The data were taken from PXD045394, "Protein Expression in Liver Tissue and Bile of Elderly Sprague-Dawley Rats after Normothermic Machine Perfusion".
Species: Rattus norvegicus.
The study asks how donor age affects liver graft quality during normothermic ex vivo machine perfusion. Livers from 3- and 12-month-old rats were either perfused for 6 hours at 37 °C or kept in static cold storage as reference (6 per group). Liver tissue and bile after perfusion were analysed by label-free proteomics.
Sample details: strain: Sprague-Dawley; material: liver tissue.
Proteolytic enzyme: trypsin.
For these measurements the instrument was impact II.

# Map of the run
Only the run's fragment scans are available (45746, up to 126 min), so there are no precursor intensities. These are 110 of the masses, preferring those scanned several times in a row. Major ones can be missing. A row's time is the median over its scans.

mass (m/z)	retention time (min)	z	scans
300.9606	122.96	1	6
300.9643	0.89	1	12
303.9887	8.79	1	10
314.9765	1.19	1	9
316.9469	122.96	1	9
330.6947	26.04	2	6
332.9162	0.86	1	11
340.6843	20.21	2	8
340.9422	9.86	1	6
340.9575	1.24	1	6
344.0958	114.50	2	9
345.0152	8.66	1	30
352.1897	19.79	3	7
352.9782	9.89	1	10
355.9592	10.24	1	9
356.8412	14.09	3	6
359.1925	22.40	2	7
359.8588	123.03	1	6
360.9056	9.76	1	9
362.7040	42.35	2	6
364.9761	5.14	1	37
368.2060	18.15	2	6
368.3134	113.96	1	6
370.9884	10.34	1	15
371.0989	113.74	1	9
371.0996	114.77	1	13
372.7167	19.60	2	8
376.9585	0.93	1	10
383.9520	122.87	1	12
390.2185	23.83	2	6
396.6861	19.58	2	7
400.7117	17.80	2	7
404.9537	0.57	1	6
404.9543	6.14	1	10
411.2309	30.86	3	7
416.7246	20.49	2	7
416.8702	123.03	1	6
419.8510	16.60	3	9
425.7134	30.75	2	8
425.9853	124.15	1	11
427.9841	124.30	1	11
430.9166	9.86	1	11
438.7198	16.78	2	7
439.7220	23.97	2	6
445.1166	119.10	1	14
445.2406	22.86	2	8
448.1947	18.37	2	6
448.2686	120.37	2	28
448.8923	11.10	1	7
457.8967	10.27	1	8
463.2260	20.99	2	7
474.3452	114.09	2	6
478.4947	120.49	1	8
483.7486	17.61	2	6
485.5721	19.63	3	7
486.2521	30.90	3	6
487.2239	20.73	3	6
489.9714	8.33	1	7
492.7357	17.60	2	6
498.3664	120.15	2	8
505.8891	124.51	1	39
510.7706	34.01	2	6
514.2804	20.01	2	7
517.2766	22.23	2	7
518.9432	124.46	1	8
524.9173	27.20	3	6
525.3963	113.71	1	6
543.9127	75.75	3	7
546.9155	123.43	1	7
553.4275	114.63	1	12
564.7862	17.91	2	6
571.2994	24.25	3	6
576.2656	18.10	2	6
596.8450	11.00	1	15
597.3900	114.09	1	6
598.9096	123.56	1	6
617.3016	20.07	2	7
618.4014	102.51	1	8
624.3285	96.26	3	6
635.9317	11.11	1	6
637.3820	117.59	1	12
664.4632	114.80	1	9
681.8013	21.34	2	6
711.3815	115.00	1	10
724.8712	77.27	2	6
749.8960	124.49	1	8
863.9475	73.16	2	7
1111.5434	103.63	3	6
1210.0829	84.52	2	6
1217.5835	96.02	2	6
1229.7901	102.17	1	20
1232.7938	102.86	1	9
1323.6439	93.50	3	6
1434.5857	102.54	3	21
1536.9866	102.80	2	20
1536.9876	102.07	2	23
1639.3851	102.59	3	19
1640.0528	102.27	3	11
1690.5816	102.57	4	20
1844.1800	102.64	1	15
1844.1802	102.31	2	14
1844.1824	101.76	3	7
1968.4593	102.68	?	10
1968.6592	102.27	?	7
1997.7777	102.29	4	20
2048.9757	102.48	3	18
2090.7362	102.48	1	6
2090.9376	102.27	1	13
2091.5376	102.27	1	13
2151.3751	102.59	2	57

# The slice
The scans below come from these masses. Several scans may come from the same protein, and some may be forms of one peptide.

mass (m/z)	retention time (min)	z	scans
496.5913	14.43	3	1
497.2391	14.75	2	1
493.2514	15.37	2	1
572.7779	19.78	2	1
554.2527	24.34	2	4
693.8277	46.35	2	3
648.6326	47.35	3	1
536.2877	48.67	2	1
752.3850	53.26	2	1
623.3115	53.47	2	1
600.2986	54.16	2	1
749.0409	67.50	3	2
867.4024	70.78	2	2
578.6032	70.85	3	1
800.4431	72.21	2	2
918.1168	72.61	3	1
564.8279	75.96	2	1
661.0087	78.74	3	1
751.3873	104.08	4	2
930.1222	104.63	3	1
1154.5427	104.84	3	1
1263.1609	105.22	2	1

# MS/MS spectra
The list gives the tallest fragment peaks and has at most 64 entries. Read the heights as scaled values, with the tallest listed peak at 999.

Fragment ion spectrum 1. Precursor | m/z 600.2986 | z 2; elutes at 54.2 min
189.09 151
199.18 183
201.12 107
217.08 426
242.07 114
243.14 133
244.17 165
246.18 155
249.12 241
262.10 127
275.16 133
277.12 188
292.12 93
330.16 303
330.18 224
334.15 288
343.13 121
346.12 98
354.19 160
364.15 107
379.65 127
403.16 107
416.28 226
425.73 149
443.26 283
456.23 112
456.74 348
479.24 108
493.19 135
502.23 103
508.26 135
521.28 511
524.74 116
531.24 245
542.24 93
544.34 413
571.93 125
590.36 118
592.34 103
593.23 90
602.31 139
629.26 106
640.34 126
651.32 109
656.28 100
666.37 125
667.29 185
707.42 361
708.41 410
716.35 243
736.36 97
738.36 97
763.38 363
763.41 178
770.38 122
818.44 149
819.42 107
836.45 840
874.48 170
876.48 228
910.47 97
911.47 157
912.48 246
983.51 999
Likeliest peptide: DTFEYQGLVK, probability 0.99
Protein: Centromere protein V (Cenpv, D4A9A3)
Labelled peaks: 189.09 [a2] | 217.08 [b2] | 246.18 [y2] | 364.15 [b3] | 416.28 [y4] | 493.19 [b4] | 544.34 [y5] | 707.42 [y6] | 818.44 [y7-H2O] | 819.42 [y7-NH3] | 836.45 [y7] | 983.51 [y8]

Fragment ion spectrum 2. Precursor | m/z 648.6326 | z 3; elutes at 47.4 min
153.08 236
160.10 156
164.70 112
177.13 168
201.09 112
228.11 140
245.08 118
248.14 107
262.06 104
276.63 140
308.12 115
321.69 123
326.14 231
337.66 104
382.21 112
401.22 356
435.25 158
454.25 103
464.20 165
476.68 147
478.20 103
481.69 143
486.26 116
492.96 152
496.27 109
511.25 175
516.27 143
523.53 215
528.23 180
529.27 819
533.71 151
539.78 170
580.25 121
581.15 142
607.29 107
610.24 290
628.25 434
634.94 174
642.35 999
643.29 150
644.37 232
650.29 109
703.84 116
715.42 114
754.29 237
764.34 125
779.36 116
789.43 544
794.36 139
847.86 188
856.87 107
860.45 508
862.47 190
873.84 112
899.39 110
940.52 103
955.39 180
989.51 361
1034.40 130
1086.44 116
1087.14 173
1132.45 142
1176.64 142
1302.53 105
Likeliest peptide: GHSGMGTPETEAFLQPER, probability 0.90
Protein: ATP-binding cassette sub-family C member 6 (Abcc6, O88269)
Labelled peaks: 321.69 [y5^2] | 401.22 [y3] | 478.20 [b10^2] | 486.26 [y8-H2O^2] | 511.25 [y4-H2O] | 529.27 [y4] | 533.71 [b11-H2O^2] | 610.24 [b7-H2O] | 628.25 [b7] | 642.35 [y5] | 789.43 [y6] | 794.36 [y14-H2O^2] | 860.45 [y7] | 955.39 [b10] | 989.51 [y8] | 1302.53 [b13]

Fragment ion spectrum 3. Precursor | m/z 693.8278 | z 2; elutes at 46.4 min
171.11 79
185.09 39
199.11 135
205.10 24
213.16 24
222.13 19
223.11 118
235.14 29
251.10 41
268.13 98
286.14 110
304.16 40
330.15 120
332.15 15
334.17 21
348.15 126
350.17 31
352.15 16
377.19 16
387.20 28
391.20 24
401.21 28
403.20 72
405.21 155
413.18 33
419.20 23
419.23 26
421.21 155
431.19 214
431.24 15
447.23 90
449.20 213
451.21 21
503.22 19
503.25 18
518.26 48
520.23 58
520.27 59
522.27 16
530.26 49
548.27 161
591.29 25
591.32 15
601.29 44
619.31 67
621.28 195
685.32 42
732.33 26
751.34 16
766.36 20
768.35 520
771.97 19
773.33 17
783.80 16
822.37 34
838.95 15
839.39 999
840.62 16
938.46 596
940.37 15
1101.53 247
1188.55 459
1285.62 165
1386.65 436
Likeliest peptide: TPSYVAFTDTER, probability 0.99
Protein: Heat shock cognate 71 kDa protein (Hspa8, P63018) (or a close relative)
Labelled peaks: 171.11 [a2] | 185.09 [int PS] | 199.11 [b2] | 223.11 [int SY-CO] | 251.10 [int SY] | 268.13 [b3-H2O] | 286.14 [b3] | 304.16 [y2] | 334.17 [int YVA] | 348.15 [int PSY] | 350.17 [int SYV] | 387.20 [y3-H2O] | 405.21 [y3] | 421.21 [a4] | 431.19 [b4-H2O] | 447.23 [int PSYV] | 449.20 [b4] | 520.23 [y4] | 530.26 [b5-H2O] | 548.27 [b5] | 591.32 [a6] | 601.29 [b6-H2O] | 619.31 [b6] | 621.28 [y5] | 685.32 [prec-NH3^2] | 751.34 [y6-NH3] | 768.35 [y6] | 822.37 [y7-NH3] | 839.39 [y7] | 938.46 [y8] | 1101.53 [y9] | 1188.55 [y10] | 1285.62 [y11] | 1386.65 [prec]

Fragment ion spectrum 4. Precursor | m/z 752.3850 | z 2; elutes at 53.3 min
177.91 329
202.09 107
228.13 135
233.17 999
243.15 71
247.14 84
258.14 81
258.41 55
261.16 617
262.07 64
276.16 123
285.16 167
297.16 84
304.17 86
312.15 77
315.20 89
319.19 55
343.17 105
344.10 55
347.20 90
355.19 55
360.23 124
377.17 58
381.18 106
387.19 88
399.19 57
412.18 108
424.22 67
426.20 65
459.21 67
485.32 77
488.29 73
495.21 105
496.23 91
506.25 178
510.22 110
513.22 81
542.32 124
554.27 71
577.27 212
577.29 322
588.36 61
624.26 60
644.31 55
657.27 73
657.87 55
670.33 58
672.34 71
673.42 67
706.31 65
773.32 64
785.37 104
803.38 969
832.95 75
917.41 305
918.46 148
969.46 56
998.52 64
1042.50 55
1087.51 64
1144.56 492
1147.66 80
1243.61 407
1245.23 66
Likeliest peptide: IFVGGLNPEATEEK, probability 0.99
Protein: Heterogeneous nuclear ribonucleoprotein A/B (Hnrnpab, A6HE59)
Labelled peaks: 233.17 [a2] | 243.15 [b2-H2O] | 258.14 [y2-H2O] | 261.16 [b2] | 276.16 [y2] | 304.17 [int FVG] | 360.23 [b3] | 387.19 [y3-H2O] | 412.18 [int NPEA] | 459.21 [y8^2] | 506.25 [y4] | 577.27 [y5] | 657.27 [int PEATEE] | 785.37 [y7-H2O] | 803.38 [y7] | 917.41 [y8] | 998.52 [b10] | 1087.51 [y10] | 1144.56 [y11] | 1243.61 [y12]

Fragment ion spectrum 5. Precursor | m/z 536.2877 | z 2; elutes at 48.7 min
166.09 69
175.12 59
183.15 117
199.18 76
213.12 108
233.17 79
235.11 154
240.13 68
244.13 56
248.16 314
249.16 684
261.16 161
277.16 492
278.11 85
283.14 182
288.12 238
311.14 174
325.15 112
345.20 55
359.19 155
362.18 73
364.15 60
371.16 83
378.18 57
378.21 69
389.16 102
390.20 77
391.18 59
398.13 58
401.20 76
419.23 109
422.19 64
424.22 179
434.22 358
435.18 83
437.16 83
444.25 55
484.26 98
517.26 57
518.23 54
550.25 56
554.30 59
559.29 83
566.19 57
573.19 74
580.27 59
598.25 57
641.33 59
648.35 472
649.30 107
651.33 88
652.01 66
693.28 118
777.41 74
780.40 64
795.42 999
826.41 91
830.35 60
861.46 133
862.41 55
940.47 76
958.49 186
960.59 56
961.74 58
Likeliest peptide: IYFITGETK, probability 0.99
Protein: Heat shock protein HSP 90-alpha (Hsp90aa1, P82995)
Labelled peaks: 248.16 [y2] | 249.16 [a2] | 277.16 [b2] | 359.19 [y3-H2O] | 401.20 [int ITGE] | 424.22 [b3] | 434.22 [y4] | 517.26 [y5-H2O] | 648.35 [y6] | 777.41 [y7-H2O] | 795.42 [y7] | 940.47 [y8-H2O] | 958.49 [y8]

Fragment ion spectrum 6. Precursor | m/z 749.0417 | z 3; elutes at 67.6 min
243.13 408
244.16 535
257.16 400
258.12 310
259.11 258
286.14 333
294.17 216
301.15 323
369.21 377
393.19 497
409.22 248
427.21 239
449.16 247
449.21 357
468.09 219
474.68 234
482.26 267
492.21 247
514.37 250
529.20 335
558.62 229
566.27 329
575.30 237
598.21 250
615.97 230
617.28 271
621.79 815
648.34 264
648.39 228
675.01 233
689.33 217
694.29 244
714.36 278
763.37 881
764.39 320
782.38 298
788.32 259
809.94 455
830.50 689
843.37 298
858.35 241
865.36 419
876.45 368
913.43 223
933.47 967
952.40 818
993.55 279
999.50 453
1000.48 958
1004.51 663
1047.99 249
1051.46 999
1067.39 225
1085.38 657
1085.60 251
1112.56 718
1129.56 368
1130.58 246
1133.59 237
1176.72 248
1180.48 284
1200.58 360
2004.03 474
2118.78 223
Likeliest peptide: GVGAVKENDEIEAGIDGVVSMR, probability 0.90
Protein: Oxaloacetate tautomerase FAHD1, mitochondrial (Fahd1, Q6AYQ8)
Labelled peaks: 393.19 [y3] | 648.34 [y6] | 763.37 [y7] | 876.45 [y8] | 933.47 [y9] | 1004.51 [y10] | 1112.56 [b11]

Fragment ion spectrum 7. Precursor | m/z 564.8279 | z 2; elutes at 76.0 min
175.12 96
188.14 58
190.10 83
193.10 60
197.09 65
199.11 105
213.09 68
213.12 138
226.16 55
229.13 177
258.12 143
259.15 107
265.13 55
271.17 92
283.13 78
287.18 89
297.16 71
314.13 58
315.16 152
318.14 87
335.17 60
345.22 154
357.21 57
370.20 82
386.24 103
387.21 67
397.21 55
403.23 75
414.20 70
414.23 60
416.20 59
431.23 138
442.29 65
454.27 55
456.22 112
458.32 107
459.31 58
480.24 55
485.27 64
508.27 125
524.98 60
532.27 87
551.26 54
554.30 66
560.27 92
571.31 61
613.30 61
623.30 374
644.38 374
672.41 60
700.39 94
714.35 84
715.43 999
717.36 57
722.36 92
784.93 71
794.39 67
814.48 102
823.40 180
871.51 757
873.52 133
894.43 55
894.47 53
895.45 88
Likeliest peptide: SGLGVAWIIGR, probability 0.99
Protein: Microsomal glutathione S-transferase 3 (Mgst3, D4ADS4)
Labelled peaks: 175.12 [y1] | 297.16 [b4-H2O] | 315.16 [b4] | 345.22 [y3] | 386.24 [a5] | 414.23 [b5] | 485.27 [b6] | 644.38 [y5] | 715.43 [y6] | 814.48 [y7] | 871.51 [y8]

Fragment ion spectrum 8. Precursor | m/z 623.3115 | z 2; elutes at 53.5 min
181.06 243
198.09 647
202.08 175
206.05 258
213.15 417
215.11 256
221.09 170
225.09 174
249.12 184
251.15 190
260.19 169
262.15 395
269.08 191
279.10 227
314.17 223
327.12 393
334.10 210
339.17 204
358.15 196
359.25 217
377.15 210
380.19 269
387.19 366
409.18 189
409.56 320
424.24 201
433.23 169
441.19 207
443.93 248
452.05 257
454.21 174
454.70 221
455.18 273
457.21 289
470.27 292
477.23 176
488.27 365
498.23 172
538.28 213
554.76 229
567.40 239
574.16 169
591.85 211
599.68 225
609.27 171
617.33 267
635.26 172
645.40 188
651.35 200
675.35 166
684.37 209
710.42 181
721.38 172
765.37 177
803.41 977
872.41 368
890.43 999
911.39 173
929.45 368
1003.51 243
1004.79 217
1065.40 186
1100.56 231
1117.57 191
Likeliest peptide: QNLSWEEIAR, probability 0.99
Protein: 2-methoxy-6-polyprenyl-1,4-benzoquinol methylase, mitochondrial (Coq5, Q4G064)
Labelled peaks: 314.17 [int EIA] | 339.17 [b3-NH3] | 470.27 [y4-H2O] | 617.33 [y5] | 803.41 [y6] | 890.43 [y7] | 1003.51 [y8] | 1100.56 [y9-NH3] | 1117.57 [y9]

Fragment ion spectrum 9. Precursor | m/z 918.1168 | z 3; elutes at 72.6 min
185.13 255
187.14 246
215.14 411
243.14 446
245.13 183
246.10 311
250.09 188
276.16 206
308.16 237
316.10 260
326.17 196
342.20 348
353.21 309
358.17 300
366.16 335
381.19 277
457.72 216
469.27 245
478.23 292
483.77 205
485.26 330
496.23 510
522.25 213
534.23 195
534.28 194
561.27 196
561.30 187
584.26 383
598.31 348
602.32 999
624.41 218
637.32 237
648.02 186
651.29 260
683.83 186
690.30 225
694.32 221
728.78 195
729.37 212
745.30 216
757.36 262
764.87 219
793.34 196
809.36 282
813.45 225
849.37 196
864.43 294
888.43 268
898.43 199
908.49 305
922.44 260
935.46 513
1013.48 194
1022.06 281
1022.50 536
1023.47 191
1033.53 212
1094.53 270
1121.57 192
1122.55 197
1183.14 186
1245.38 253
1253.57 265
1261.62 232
Likeliest peptide: ALAAAAEEPPPADTPAASVSAFDLGEQR, probability 0.90
Protein: Centromere protein V (Cenpv, D4A9A3)
Labelled peaks: 185.13 [b2] | 469.27 [b6] | 478.23 [int PPPAD] | 598.31 [b7] | 602.32 [y5] | 864.43 [y7] | 935.46 [y8] | 1022.50 [y9] | 1121.57 [y10] | 1261.62 [y12-H2O]

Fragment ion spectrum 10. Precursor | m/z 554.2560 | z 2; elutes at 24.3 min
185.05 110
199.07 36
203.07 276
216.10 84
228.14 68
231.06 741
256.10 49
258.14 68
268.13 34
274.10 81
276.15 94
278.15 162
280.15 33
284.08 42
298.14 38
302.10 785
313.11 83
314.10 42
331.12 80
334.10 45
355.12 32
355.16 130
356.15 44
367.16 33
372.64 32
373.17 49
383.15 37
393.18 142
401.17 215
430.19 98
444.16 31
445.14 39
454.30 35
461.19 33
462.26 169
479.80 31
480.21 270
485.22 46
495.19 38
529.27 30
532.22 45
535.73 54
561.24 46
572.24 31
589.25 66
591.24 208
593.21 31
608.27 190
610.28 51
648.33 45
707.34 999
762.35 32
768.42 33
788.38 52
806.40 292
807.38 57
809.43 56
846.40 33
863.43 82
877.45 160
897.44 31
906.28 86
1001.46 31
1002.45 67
Likeliest peptide: DDAVVQSDMK, probability 0.90
Protein: Heat shock cognate 71 kDa protein (Hspa8, P63018)
Labelled peaks: 203.07 [a2] | 216.10 [int QS] | 231.06 [b2] | 274.10 [a3] | 278.15 [y2] | 284.08 [b3-H2O] | 302.10 [b3] | 313.11 [int QSD-H2O] | 331.12 [int QSD] | 334.10 [int SDM] | 383.15 [b4-H2O] | 393.18 [y3] | 401.17 [b4] | 430.19 [int VQSD] | 480.21 [y4] | 591.24 [y5-NH3] | 608.27 [y5] | 610.28 [b6-H2O] | 707.34 [y6] | 806.40 [y7] | 877.45 [y8]

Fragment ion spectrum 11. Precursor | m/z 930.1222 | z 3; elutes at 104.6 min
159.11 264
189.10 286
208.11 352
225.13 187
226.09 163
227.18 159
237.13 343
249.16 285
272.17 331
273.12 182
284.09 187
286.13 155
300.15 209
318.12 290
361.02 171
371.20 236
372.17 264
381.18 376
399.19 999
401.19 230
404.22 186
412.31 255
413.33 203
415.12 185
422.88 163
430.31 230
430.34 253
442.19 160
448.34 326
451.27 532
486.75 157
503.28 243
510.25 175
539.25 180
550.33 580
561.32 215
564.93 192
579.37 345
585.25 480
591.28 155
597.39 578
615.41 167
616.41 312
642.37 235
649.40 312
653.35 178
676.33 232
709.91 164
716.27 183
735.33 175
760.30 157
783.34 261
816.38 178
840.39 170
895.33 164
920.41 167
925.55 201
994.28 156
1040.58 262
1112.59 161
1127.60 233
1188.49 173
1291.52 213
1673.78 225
Likeliest peptide: (-17.03)-QTSVADLLASFNDQSTSDYLVVYLR, probability 0.90
Protein: Ubiquitin thioesterase OTUB1 (Otub1, B2RYG6)
Labelled peaks: 300.15 [int ADL] | 381.18 [b4-H2O] | 399.19 [b4] | 451.27 [y3] | 550.33 [y4] | 585.25 [b6] | 649.40 [y5] | 925.55 [y7] | 1040.58 [y8] | 1127.60 [y9]

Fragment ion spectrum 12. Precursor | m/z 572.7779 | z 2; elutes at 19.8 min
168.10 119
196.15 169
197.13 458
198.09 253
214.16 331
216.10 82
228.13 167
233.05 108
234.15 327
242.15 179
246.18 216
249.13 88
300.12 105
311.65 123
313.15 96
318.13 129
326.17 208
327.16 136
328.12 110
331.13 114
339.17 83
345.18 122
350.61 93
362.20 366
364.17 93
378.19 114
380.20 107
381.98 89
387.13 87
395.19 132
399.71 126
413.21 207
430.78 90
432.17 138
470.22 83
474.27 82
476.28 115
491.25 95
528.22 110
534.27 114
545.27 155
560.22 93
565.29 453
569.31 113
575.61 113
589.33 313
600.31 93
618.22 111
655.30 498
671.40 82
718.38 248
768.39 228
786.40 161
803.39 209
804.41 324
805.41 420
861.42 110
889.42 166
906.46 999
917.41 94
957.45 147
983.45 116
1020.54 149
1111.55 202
Likeliest peptide: GGLNPEATEEK, probability 0.30
Protein: Heterogeneous nuclear ribonucleoprotein A/B (Hnrnpab, A6HE59), if the peptide is right
Labelled peaks: 228.13 [b3] | 803.39 [y7] | 917.41 [y8]

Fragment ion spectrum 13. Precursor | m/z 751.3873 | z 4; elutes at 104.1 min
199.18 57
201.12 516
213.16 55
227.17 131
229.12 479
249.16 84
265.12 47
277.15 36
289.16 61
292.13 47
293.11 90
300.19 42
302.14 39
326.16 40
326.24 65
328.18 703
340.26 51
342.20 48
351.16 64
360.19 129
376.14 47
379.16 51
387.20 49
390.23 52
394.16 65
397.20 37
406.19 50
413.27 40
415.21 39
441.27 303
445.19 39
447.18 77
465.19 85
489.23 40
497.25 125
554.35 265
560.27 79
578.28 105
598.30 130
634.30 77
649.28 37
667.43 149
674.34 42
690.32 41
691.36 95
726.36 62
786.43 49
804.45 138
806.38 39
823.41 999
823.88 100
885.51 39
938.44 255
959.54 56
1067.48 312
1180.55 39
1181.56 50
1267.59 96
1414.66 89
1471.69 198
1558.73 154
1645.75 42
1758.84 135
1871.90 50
Likeliest peptide: DLVILLYETALLSSGFSLEDPQTHANR, probability 0.99
Protein: Heat shock protein HSP 90-alpha (Hsp90aa1, P82995)
Labelled peaks: 199.18 [int IL-CO] | 201.12 [a2] | 213.16 [int LV] | 227.17 [int IL] | 229.12 [b2] | 249.16 [int LY-CO] | 265.12 [int YE-CO] | 277.15 [int LY] | 289.16 [y2] | 292.13 [int SGF] | 293.11 [int YE] | 300.19 [a3] | 326.24 [int LVI] | 328.18 [b3] | 340.26 [int ILL] | 360.19 [y3] | 379.16 [int SSGF] | 390.23 [int LLY] | 394.16 [int YET] | 406.19 [int LYE] | 413.27 [a4] | 441.27 [b4] | 465.19 [int YETA] | 497.25 [y4] | 554.35 [b5] | 598.30 [y5] | 634.30 [y11^2] | 667.43 [b6] | 726.36 [y6] | 806.38 [y7-NH3] | 823.41 [y7] | 938.44 [y8] | 959.54 [b8] | 1067.48 [y9] | 1180.55 [y10] | 1181.56 [y10+i] | 1267.59 [y11] | 1414.66 [y12] | 1471.69 [y13] | 1558.73 [y14] | 1645.75 [y15] | 1758.84 [y16] | 1871.90 [y17]

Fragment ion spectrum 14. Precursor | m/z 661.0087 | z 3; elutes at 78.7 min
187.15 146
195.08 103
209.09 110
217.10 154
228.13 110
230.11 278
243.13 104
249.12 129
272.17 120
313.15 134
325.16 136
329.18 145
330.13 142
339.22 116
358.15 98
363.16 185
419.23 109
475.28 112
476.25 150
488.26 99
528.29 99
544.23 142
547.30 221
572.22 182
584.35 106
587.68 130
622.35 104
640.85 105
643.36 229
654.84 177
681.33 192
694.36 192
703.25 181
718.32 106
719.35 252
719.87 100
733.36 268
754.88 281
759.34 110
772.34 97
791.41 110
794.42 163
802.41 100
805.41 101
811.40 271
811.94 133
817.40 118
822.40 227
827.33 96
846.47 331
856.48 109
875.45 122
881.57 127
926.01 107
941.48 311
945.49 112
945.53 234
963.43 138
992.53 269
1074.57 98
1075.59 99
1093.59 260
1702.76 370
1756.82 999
Likeliest peptide: unknown

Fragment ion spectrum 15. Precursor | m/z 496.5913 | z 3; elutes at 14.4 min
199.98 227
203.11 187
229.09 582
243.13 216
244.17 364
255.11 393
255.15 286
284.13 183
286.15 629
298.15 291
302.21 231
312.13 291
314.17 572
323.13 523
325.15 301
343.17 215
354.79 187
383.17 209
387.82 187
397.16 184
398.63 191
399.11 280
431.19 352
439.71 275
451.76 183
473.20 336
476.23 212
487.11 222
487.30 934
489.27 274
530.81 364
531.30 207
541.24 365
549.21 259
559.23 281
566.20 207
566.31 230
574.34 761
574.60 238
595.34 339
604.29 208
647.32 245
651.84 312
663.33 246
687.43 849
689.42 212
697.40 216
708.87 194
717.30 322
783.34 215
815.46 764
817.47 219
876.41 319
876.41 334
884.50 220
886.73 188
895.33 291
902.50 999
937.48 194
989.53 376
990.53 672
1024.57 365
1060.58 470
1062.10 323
Likeliest peptide: AGGGGGAASSQLSSKPR, probability 0.99
Protein: Centromere protein V (Cenpv, D4A9A3)
Labelled peaks: 229.09 [int GGGG] | 255.15 [y2-NH3] | 451.76 [y8^2] | 487.30 [y4] | 566.31 [y11^2] | 574.34 [y5] | 651.84 [y14^2] | 687.43 [y6] | 708.87 [y16^2] | 783.34 [b11-H2O] | 815.46 [y7] | 884.50 [y8-H2O] | 902.50 [y8] | 989.53 [y9] | 1060.58 [y10]

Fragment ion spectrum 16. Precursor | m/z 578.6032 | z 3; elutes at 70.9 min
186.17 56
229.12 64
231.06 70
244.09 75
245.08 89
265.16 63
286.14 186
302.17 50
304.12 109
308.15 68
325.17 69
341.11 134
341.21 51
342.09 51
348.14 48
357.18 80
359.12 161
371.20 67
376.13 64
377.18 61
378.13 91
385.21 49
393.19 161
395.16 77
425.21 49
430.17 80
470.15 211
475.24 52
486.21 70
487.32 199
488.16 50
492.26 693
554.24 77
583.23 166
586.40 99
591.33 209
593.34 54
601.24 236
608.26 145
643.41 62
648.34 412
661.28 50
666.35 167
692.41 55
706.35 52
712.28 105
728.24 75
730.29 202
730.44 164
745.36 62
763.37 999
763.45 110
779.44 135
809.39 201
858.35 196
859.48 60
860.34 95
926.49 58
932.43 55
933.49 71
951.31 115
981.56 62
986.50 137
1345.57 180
Compared with scan 6, this peptide measures about 511.32 Da lighter. The peaks in common include that scan's y3, y6, y7 and y9. Shifted by that mass: scan 6's b11 to 601.24 (b5 here).
Likeliest peptide: ENDEIEAGIDGVVSMR, probability 0.99
Protein: Oxaloacetate tautomerase FAHD1, mitochondrial (Fahd1, Q6AYQ8)
Labelled peaks: 229.12 [int ID] | 244.09 [b2] | 245.08 [int DE] | 286.14 [int GID] | 341.11 [b3-H2O] | 342.09 [b3-NH3] | 357.18 [int AGID] | 359.12 [b3] | 385.21 [int IDGV] | 393.19 [y3] | 470.15 [b4-H2O] | 475.24 [y4-NH3] | 488.16 [b4] | 492.26 [y4] | 583.23 [b5-H2O] | 591.33 [y5] | 601.24 [b5] | 648.34 [y6] | 712.28 [b6-H2O] | 730.29 [b6] | 745.36 [y7-H2O] | 763.37 [y7] | 858.35 [b8] | 933.49 [y9] | 986.50 [y10-H2O]

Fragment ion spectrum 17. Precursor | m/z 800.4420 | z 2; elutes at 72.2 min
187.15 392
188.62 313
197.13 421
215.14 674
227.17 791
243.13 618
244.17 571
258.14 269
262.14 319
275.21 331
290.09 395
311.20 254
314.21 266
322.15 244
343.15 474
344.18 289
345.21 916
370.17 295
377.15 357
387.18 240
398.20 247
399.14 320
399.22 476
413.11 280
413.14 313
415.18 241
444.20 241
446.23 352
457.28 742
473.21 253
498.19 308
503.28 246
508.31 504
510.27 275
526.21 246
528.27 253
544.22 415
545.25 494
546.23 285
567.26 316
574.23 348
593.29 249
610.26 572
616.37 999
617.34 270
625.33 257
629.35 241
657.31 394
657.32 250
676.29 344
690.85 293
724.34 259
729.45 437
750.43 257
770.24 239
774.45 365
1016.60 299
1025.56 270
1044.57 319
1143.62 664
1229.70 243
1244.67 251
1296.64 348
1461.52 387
Likeliest peptide: ITLEEGDLILTGTPK, probability 0.98
Protein: Oxaloacetate tautomerase FAHD1, mitochondrial (Fahd1, Q6AYQ8)
Labelled peaks: 187.15 [a2] | 197.13 [b2-H2O] | 215.14 [b2] | 244.17 [y2] | 344.18 [int TLE] | 345.21 [y3] | 415.18 [int EGDL] | 503.28 [y5] | 616.37 [y6] | 729.45 [y7] | 1143.62 [y11]

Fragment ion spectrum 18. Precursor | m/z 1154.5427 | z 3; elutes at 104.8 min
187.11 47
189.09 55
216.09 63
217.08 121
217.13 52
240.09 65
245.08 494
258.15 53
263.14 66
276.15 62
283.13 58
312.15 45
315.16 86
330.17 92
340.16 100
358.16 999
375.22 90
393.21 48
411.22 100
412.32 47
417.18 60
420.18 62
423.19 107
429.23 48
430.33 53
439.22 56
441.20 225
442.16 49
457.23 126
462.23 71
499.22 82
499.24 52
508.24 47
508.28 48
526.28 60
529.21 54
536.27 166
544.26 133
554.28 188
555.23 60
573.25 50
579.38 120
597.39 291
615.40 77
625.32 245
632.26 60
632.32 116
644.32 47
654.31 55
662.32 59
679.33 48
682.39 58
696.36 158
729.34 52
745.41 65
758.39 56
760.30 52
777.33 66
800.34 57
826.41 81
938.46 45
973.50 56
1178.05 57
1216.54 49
Likeliest peptide: EDLVSQGFTEFTIEDFHNTFMDLIEQVEK, probability 0.90
Protein: Ubiquitin thioesterase OTUB1 (Otub1, B2RYG6)
Labelled peaks: 217.08 [a2] | 245.08 [b2] | 258.15 [y2-H2O] | 276.15 [y2] | 315.16 [int VSQ] | 358.16 [b3] | 429.23 [a4] | 439.22 [b4-H2O] | 457.23 [b4] | 544.26 [b5] | 632.32 [y5] | 654.31 [b6-H2O] | 729.34 [b7] | 745.41 [y6] | 973.50 [y8]

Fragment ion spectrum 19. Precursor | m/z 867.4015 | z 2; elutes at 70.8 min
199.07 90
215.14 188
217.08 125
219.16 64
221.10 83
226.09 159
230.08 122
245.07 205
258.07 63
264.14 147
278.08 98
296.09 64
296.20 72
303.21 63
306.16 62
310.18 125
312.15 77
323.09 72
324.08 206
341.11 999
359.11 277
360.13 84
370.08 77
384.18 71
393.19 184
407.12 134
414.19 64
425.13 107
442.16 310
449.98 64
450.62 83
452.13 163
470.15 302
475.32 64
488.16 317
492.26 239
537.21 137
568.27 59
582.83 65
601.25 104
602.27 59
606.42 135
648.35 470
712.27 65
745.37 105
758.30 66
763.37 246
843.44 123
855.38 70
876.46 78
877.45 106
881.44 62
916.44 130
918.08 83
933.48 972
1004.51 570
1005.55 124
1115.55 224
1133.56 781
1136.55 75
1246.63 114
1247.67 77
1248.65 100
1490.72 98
Same neutral mass as scan 16, at another charge and at about the same time. Shared peaks include scan 16's b3, b4, b5, y3, y4, y6, y7 and y9.
Likeliest peptide: ENDEIEAGIDGVVSMR, probability 0.99
Protein: Oxaloacetate tautomerase FAHD1, mitochondrial (Fahd1, Q6AYQ8)
Labelled peaks: 226.09 [b2-H2O] | 230.08 [int ND] | 245.07 [int DE] | 306.16 [y2] | 341.11 [b3-H2O] | 359.11 [b3] | 393.19 [y3] | 470.15 [b4-H2O] | 488.16 [b4] | 492.26 [y4] | 601.25 [b5] | 648.35 [y6] | 712.27 [b6-H2O] | 745.37 [y7-H2O] | 763.37 [y7] | 876.46 [y8] | 916.44 [y9-NH3] | 933.48 [y9] | 1004.51 [y10] | 1115.55 [y11-H2O] | 1133.56 [y11] | 1246.63 [y12] | 1490.72 [y14]

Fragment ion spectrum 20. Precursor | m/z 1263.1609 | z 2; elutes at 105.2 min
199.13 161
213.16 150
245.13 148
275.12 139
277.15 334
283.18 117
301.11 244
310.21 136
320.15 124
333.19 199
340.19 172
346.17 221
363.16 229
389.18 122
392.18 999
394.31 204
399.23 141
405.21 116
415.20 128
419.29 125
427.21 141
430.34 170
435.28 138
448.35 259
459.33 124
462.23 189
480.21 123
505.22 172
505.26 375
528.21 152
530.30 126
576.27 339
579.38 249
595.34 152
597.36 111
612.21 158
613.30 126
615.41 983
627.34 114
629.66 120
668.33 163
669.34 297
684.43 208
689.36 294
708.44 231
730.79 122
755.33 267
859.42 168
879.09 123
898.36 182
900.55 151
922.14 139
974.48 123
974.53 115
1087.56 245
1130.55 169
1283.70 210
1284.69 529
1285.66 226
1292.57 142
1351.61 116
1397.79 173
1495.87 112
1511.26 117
Likeliest peptide: LYDLYSFQVIPVIGEVIAGDWK, probability 0.99
Protein: 2-methoxy-6-polyprenyl-1,4-benzoquinol methylase, mitochondrial (Coq5, Q4G064)
Labelled peaks: 277.15 [b2] | 333.19 [y2] | 363.16 [int SFQ] | 392.18 [b3] | 462.23 [int SFQV] | 505.26 [b4] | 576.27 [y5] | 595.34 [int PVIGEV] | 668.33 [b5] | 689.36 [y6] | 974.48 [y9] | 1087.56 [y10] | 1283.70 [y12] | 1495.87 [y14]

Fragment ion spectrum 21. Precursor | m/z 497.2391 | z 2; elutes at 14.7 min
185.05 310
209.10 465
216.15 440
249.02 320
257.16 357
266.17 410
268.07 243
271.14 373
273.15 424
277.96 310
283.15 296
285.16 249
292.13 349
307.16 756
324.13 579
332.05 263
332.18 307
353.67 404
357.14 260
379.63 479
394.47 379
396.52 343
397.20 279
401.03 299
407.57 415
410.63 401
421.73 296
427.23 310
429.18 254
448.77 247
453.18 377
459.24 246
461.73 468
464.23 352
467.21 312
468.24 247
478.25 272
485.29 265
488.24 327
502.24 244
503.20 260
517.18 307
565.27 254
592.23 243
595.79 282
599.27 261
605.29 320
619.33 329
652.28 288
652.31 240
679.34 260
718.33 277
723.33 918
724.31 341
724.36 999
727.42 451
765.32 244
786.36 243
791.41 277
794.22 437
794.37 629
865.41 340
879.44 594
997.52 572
Likeliest peptide: AGAAASAMSEK, probability 0.90
Protein: VPS35 endosomal protein-sorting factor-like (Vps35l, Q5XI83)
Labelled peaks: 271.14 [b4] | 461.73 [y10^2] | 488.24 [prec-H2O^2] | 565.27 [y5] | 652.31 [y6] | 718.33 [b9] | 723.33 [y7] | 794.37 [y8] | 865.41 [y9]

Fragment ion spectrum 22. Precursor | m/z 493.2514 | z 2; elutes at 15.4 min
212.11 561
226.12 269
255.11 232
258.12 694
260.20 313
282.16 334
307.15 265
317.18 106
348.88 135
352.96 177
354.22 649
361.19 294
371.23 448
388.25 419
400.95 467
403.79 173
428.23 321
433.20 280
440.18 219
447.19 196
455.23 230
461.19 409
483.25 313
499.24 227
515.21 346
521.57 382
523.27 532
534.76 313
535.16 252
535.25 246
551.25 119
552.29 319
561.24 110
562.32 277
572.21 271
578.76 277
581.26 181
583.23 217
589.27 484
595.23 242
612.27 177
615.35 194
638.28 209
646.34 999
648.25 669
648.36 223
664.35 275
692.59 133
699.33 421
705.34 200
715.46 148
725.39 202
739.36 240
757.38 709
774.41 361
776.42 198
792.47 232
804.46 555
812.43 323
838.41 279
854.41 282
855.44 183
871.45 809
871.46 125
Likeliest peptide: GGPQEEQIK, probability 0.95
Protein: Transaldolase (Taldo1, Q9EQS0)
Labelled peaks: 212.11 [b3] | 371.23 [y3-NH3] | 388.25 [y3] | 646.34 [y5] | 757.38 [y6-NH3] | 774.41 [y6] | 871.45 [y7]

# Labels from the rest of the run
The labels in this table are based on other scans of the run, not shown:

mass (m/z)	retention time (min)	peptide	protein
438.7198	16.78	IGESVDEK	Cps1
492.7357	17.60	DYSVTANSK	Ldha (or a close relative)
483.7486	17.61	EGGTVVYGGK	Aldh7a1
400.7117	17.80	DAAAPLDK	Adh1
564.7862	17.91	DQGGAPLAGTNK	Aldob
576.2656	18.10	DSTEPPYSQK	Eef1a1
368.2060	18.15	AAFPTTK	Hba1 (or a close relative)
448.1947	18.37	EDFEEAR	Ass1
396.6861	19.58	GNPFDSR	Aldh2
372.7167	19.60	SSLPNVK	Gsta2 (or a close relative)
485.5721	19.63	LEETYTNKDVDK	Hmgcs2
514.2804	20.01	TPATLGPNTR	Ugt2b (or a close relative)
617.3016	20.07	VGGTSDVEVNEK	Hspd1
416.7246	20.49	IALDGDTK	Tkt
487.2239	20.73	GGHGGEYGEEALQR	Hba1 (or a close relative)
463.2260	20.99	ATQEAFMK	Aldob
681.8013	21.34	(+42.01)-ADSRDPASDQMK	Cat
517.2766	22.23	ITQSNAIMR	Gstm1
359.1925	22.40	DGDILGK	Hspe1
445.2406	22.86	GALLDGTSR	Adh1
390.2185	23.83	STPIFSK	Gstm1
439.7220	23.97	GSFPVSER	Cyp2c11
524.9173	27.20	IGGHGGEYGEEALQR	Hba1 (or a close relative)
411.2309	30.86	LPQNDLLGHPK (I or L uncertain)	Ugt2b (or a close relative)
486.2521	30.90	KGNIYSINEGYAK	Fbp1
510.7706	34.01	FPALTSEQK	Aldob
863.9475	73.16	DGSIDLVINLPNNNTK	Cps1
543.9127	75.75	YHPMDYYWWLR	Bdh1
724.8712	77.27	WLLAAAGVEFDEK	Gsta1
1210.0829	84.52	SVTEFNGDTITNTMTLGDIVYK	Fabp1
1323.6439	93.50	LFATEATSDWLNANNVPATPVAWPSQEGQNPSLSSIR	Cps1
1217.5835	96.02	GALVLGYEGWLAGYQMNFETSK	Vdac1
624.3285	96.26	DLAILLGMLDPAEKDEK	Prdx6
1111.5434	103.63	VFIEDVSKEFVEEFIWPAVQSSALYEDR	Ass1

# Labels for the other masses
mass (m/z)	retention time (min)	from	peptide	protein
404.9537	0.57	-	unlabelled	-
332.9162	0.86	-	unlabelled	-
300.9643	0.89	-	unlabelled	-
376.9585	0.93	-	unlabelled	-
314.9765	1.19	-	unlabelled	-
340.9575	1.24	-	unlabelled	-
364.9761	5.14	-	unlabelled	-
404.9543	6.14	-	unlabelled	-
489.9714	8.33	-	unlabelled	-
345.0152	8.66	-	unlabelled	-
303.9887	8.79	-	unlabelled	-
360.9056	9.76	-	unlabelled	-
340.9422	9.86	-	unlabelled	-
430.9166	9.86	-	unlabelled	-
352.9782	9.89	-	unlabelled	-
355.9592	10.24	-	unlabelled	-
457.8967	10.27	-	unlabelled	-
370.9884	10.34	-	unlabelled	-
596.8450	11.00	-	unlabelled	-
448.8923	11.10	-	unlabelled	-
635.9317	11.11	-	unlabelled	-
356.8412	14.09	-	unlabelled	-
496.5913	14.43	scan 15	AGGGGGAASSQLSSKPR	Cenpv
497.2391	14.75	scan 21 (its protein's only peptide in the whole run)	AGAAASAMSEK	Vps35l (rests on one peptide)
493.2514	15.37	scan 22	GGPQEEQIK	Taldo1
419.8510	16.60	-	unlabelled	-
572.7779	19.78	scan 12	GGLNPEATEEK (only a guess)	Hnrnpab, if the peptide is right
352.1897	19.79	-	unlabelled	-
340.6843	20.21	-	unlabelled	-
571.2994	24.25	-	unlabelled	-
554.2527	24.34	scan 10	DDAVVQSDMK	Hspa8
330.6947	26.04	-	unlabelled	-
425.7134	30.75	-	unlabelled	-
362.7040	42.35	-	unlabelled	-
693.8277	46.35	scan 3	TPSYVAFTDTER	Hspa8 (or a close relative)
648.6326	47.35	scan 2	GHSGMGTPETEAFLQPER	Abcc6
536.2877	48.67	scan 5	IYFITGETK	Hsp90aa1
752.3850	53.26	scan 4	IFVGGLNPEATEEK	Hnrnpab
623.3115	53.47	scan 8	QNLSWEEIAR	Coq5
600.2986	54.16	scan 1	DTFEYQGLVK	Cenpv
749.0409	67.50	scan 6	GVGAVKENDEIEAGIDGVVSMR	Fahd1
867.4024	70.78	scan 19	ENDEIEAGIDGVVSMR	Fahd1
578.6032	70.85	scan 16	ENDEIEAGIDGVVSMR	Fahd1
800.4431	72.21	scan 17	ITLEEGDLILTGTPK	Fahd1
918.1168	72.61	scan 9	ALAAAAEEPPPADTPAASVSAFDLGEQR	Cenpv
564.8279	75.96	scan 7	SGLGVAWIIGR	Mgst3
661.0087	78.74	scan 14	unlabelled	-
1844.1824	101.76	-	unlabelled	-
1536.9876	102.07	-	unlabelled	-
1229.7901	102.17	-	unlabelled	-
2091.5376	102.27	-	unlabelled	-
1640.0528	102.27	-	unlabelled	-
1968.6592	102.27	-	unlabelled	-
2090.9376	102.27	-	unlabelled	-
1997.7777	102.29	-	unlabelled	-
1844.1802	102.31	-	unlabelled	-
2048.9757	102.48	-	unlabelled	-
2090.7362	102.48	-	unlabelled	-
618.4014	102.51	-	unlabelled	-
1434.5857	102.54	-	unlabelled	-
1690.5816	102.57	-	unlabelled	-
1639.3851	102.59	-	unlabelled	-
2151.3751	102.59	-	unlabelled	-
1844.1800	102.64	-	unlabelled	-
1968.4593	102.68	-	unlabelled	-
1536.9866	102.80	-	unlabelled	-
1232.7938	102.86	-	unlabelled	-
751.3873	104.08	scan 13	DLVILLYETALLSSGFSLEDPQTHANR	Hsp90aa1
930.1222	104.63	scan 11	(-17.03)-QTSVADLLASFNDQSTSDYLVVYLR	Otub1
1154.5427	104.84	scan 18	EDLVSQGFTEFTIEDFHNTFMDLIEQVEK	Otub1
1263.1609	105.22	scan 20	LYDLYSFQVIPVIGEVIAGDWK	Coq5
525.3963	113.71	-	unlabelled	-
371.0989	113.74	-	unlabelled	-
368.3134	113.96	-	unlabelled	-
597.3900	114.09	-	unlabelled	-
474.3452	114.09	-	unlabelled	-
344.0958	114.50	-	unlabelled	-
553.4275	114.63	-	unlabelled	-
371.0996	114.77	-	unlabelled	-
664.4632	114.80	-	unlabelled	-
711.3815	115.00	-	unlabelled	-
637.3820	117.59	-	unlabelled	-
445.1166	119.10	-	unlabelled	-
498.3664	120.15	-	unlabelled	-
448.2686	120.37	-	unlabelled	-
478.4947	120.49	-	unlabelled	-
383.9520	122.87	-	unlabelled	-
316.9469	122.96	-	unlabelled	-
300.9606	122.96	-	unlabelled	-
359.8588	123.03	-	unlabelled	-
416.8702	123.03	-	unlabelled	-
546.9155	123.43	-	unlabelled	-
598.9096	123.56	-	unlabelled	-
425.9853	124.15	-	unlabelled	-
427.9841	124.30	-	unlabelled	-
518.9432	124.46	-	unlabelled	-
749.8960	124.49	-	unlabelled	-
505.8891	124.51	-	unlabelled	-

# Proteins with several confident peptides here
- Scans 1, 9 and 15: 3 peptides of Centromere protein V (Cenpv, D4A9A3). These scans cover residues 40-56, 63-90 and 113-122 of its 250 residues.
- Scans 3 and 10: 2 peptides of Heat shock cognate 71 kDa protein (Hspa8, P63018). These scans cover residues 38-49 and 79-88 of its 646 residues. 1 of the peptides could also come from a close relative.
- Scans 5 and 13: 2 peptides of Heat shock protein HSP 90-alpha (Hsp90aa1, P82995). These scans cover residues 492-500 and 662-688 of its 733 residues.
- Scans 6, 16, 17 and 19: 3 peptides of Oxaloacetate tautomerase FAHD1, mitochondrial (Fahd1, Q6AYQ8). These scans cover residues 177-213 of its 221 residues.
- Scans 8 and 20: 2 peptides of 2-methoxy-6-polyprenyl-1,4-benzoquinol methylase, mitochondrial (Coq5, Q4G064). These scans cover residues 144-153 and 258-279 of its 327 residues.
- Scans 11 and 18: 2 peptides of Ubiquitin thioesterase OTUB1 (Otub1, B2RYG6). These scans cover residues 123-176 of its 271 residues.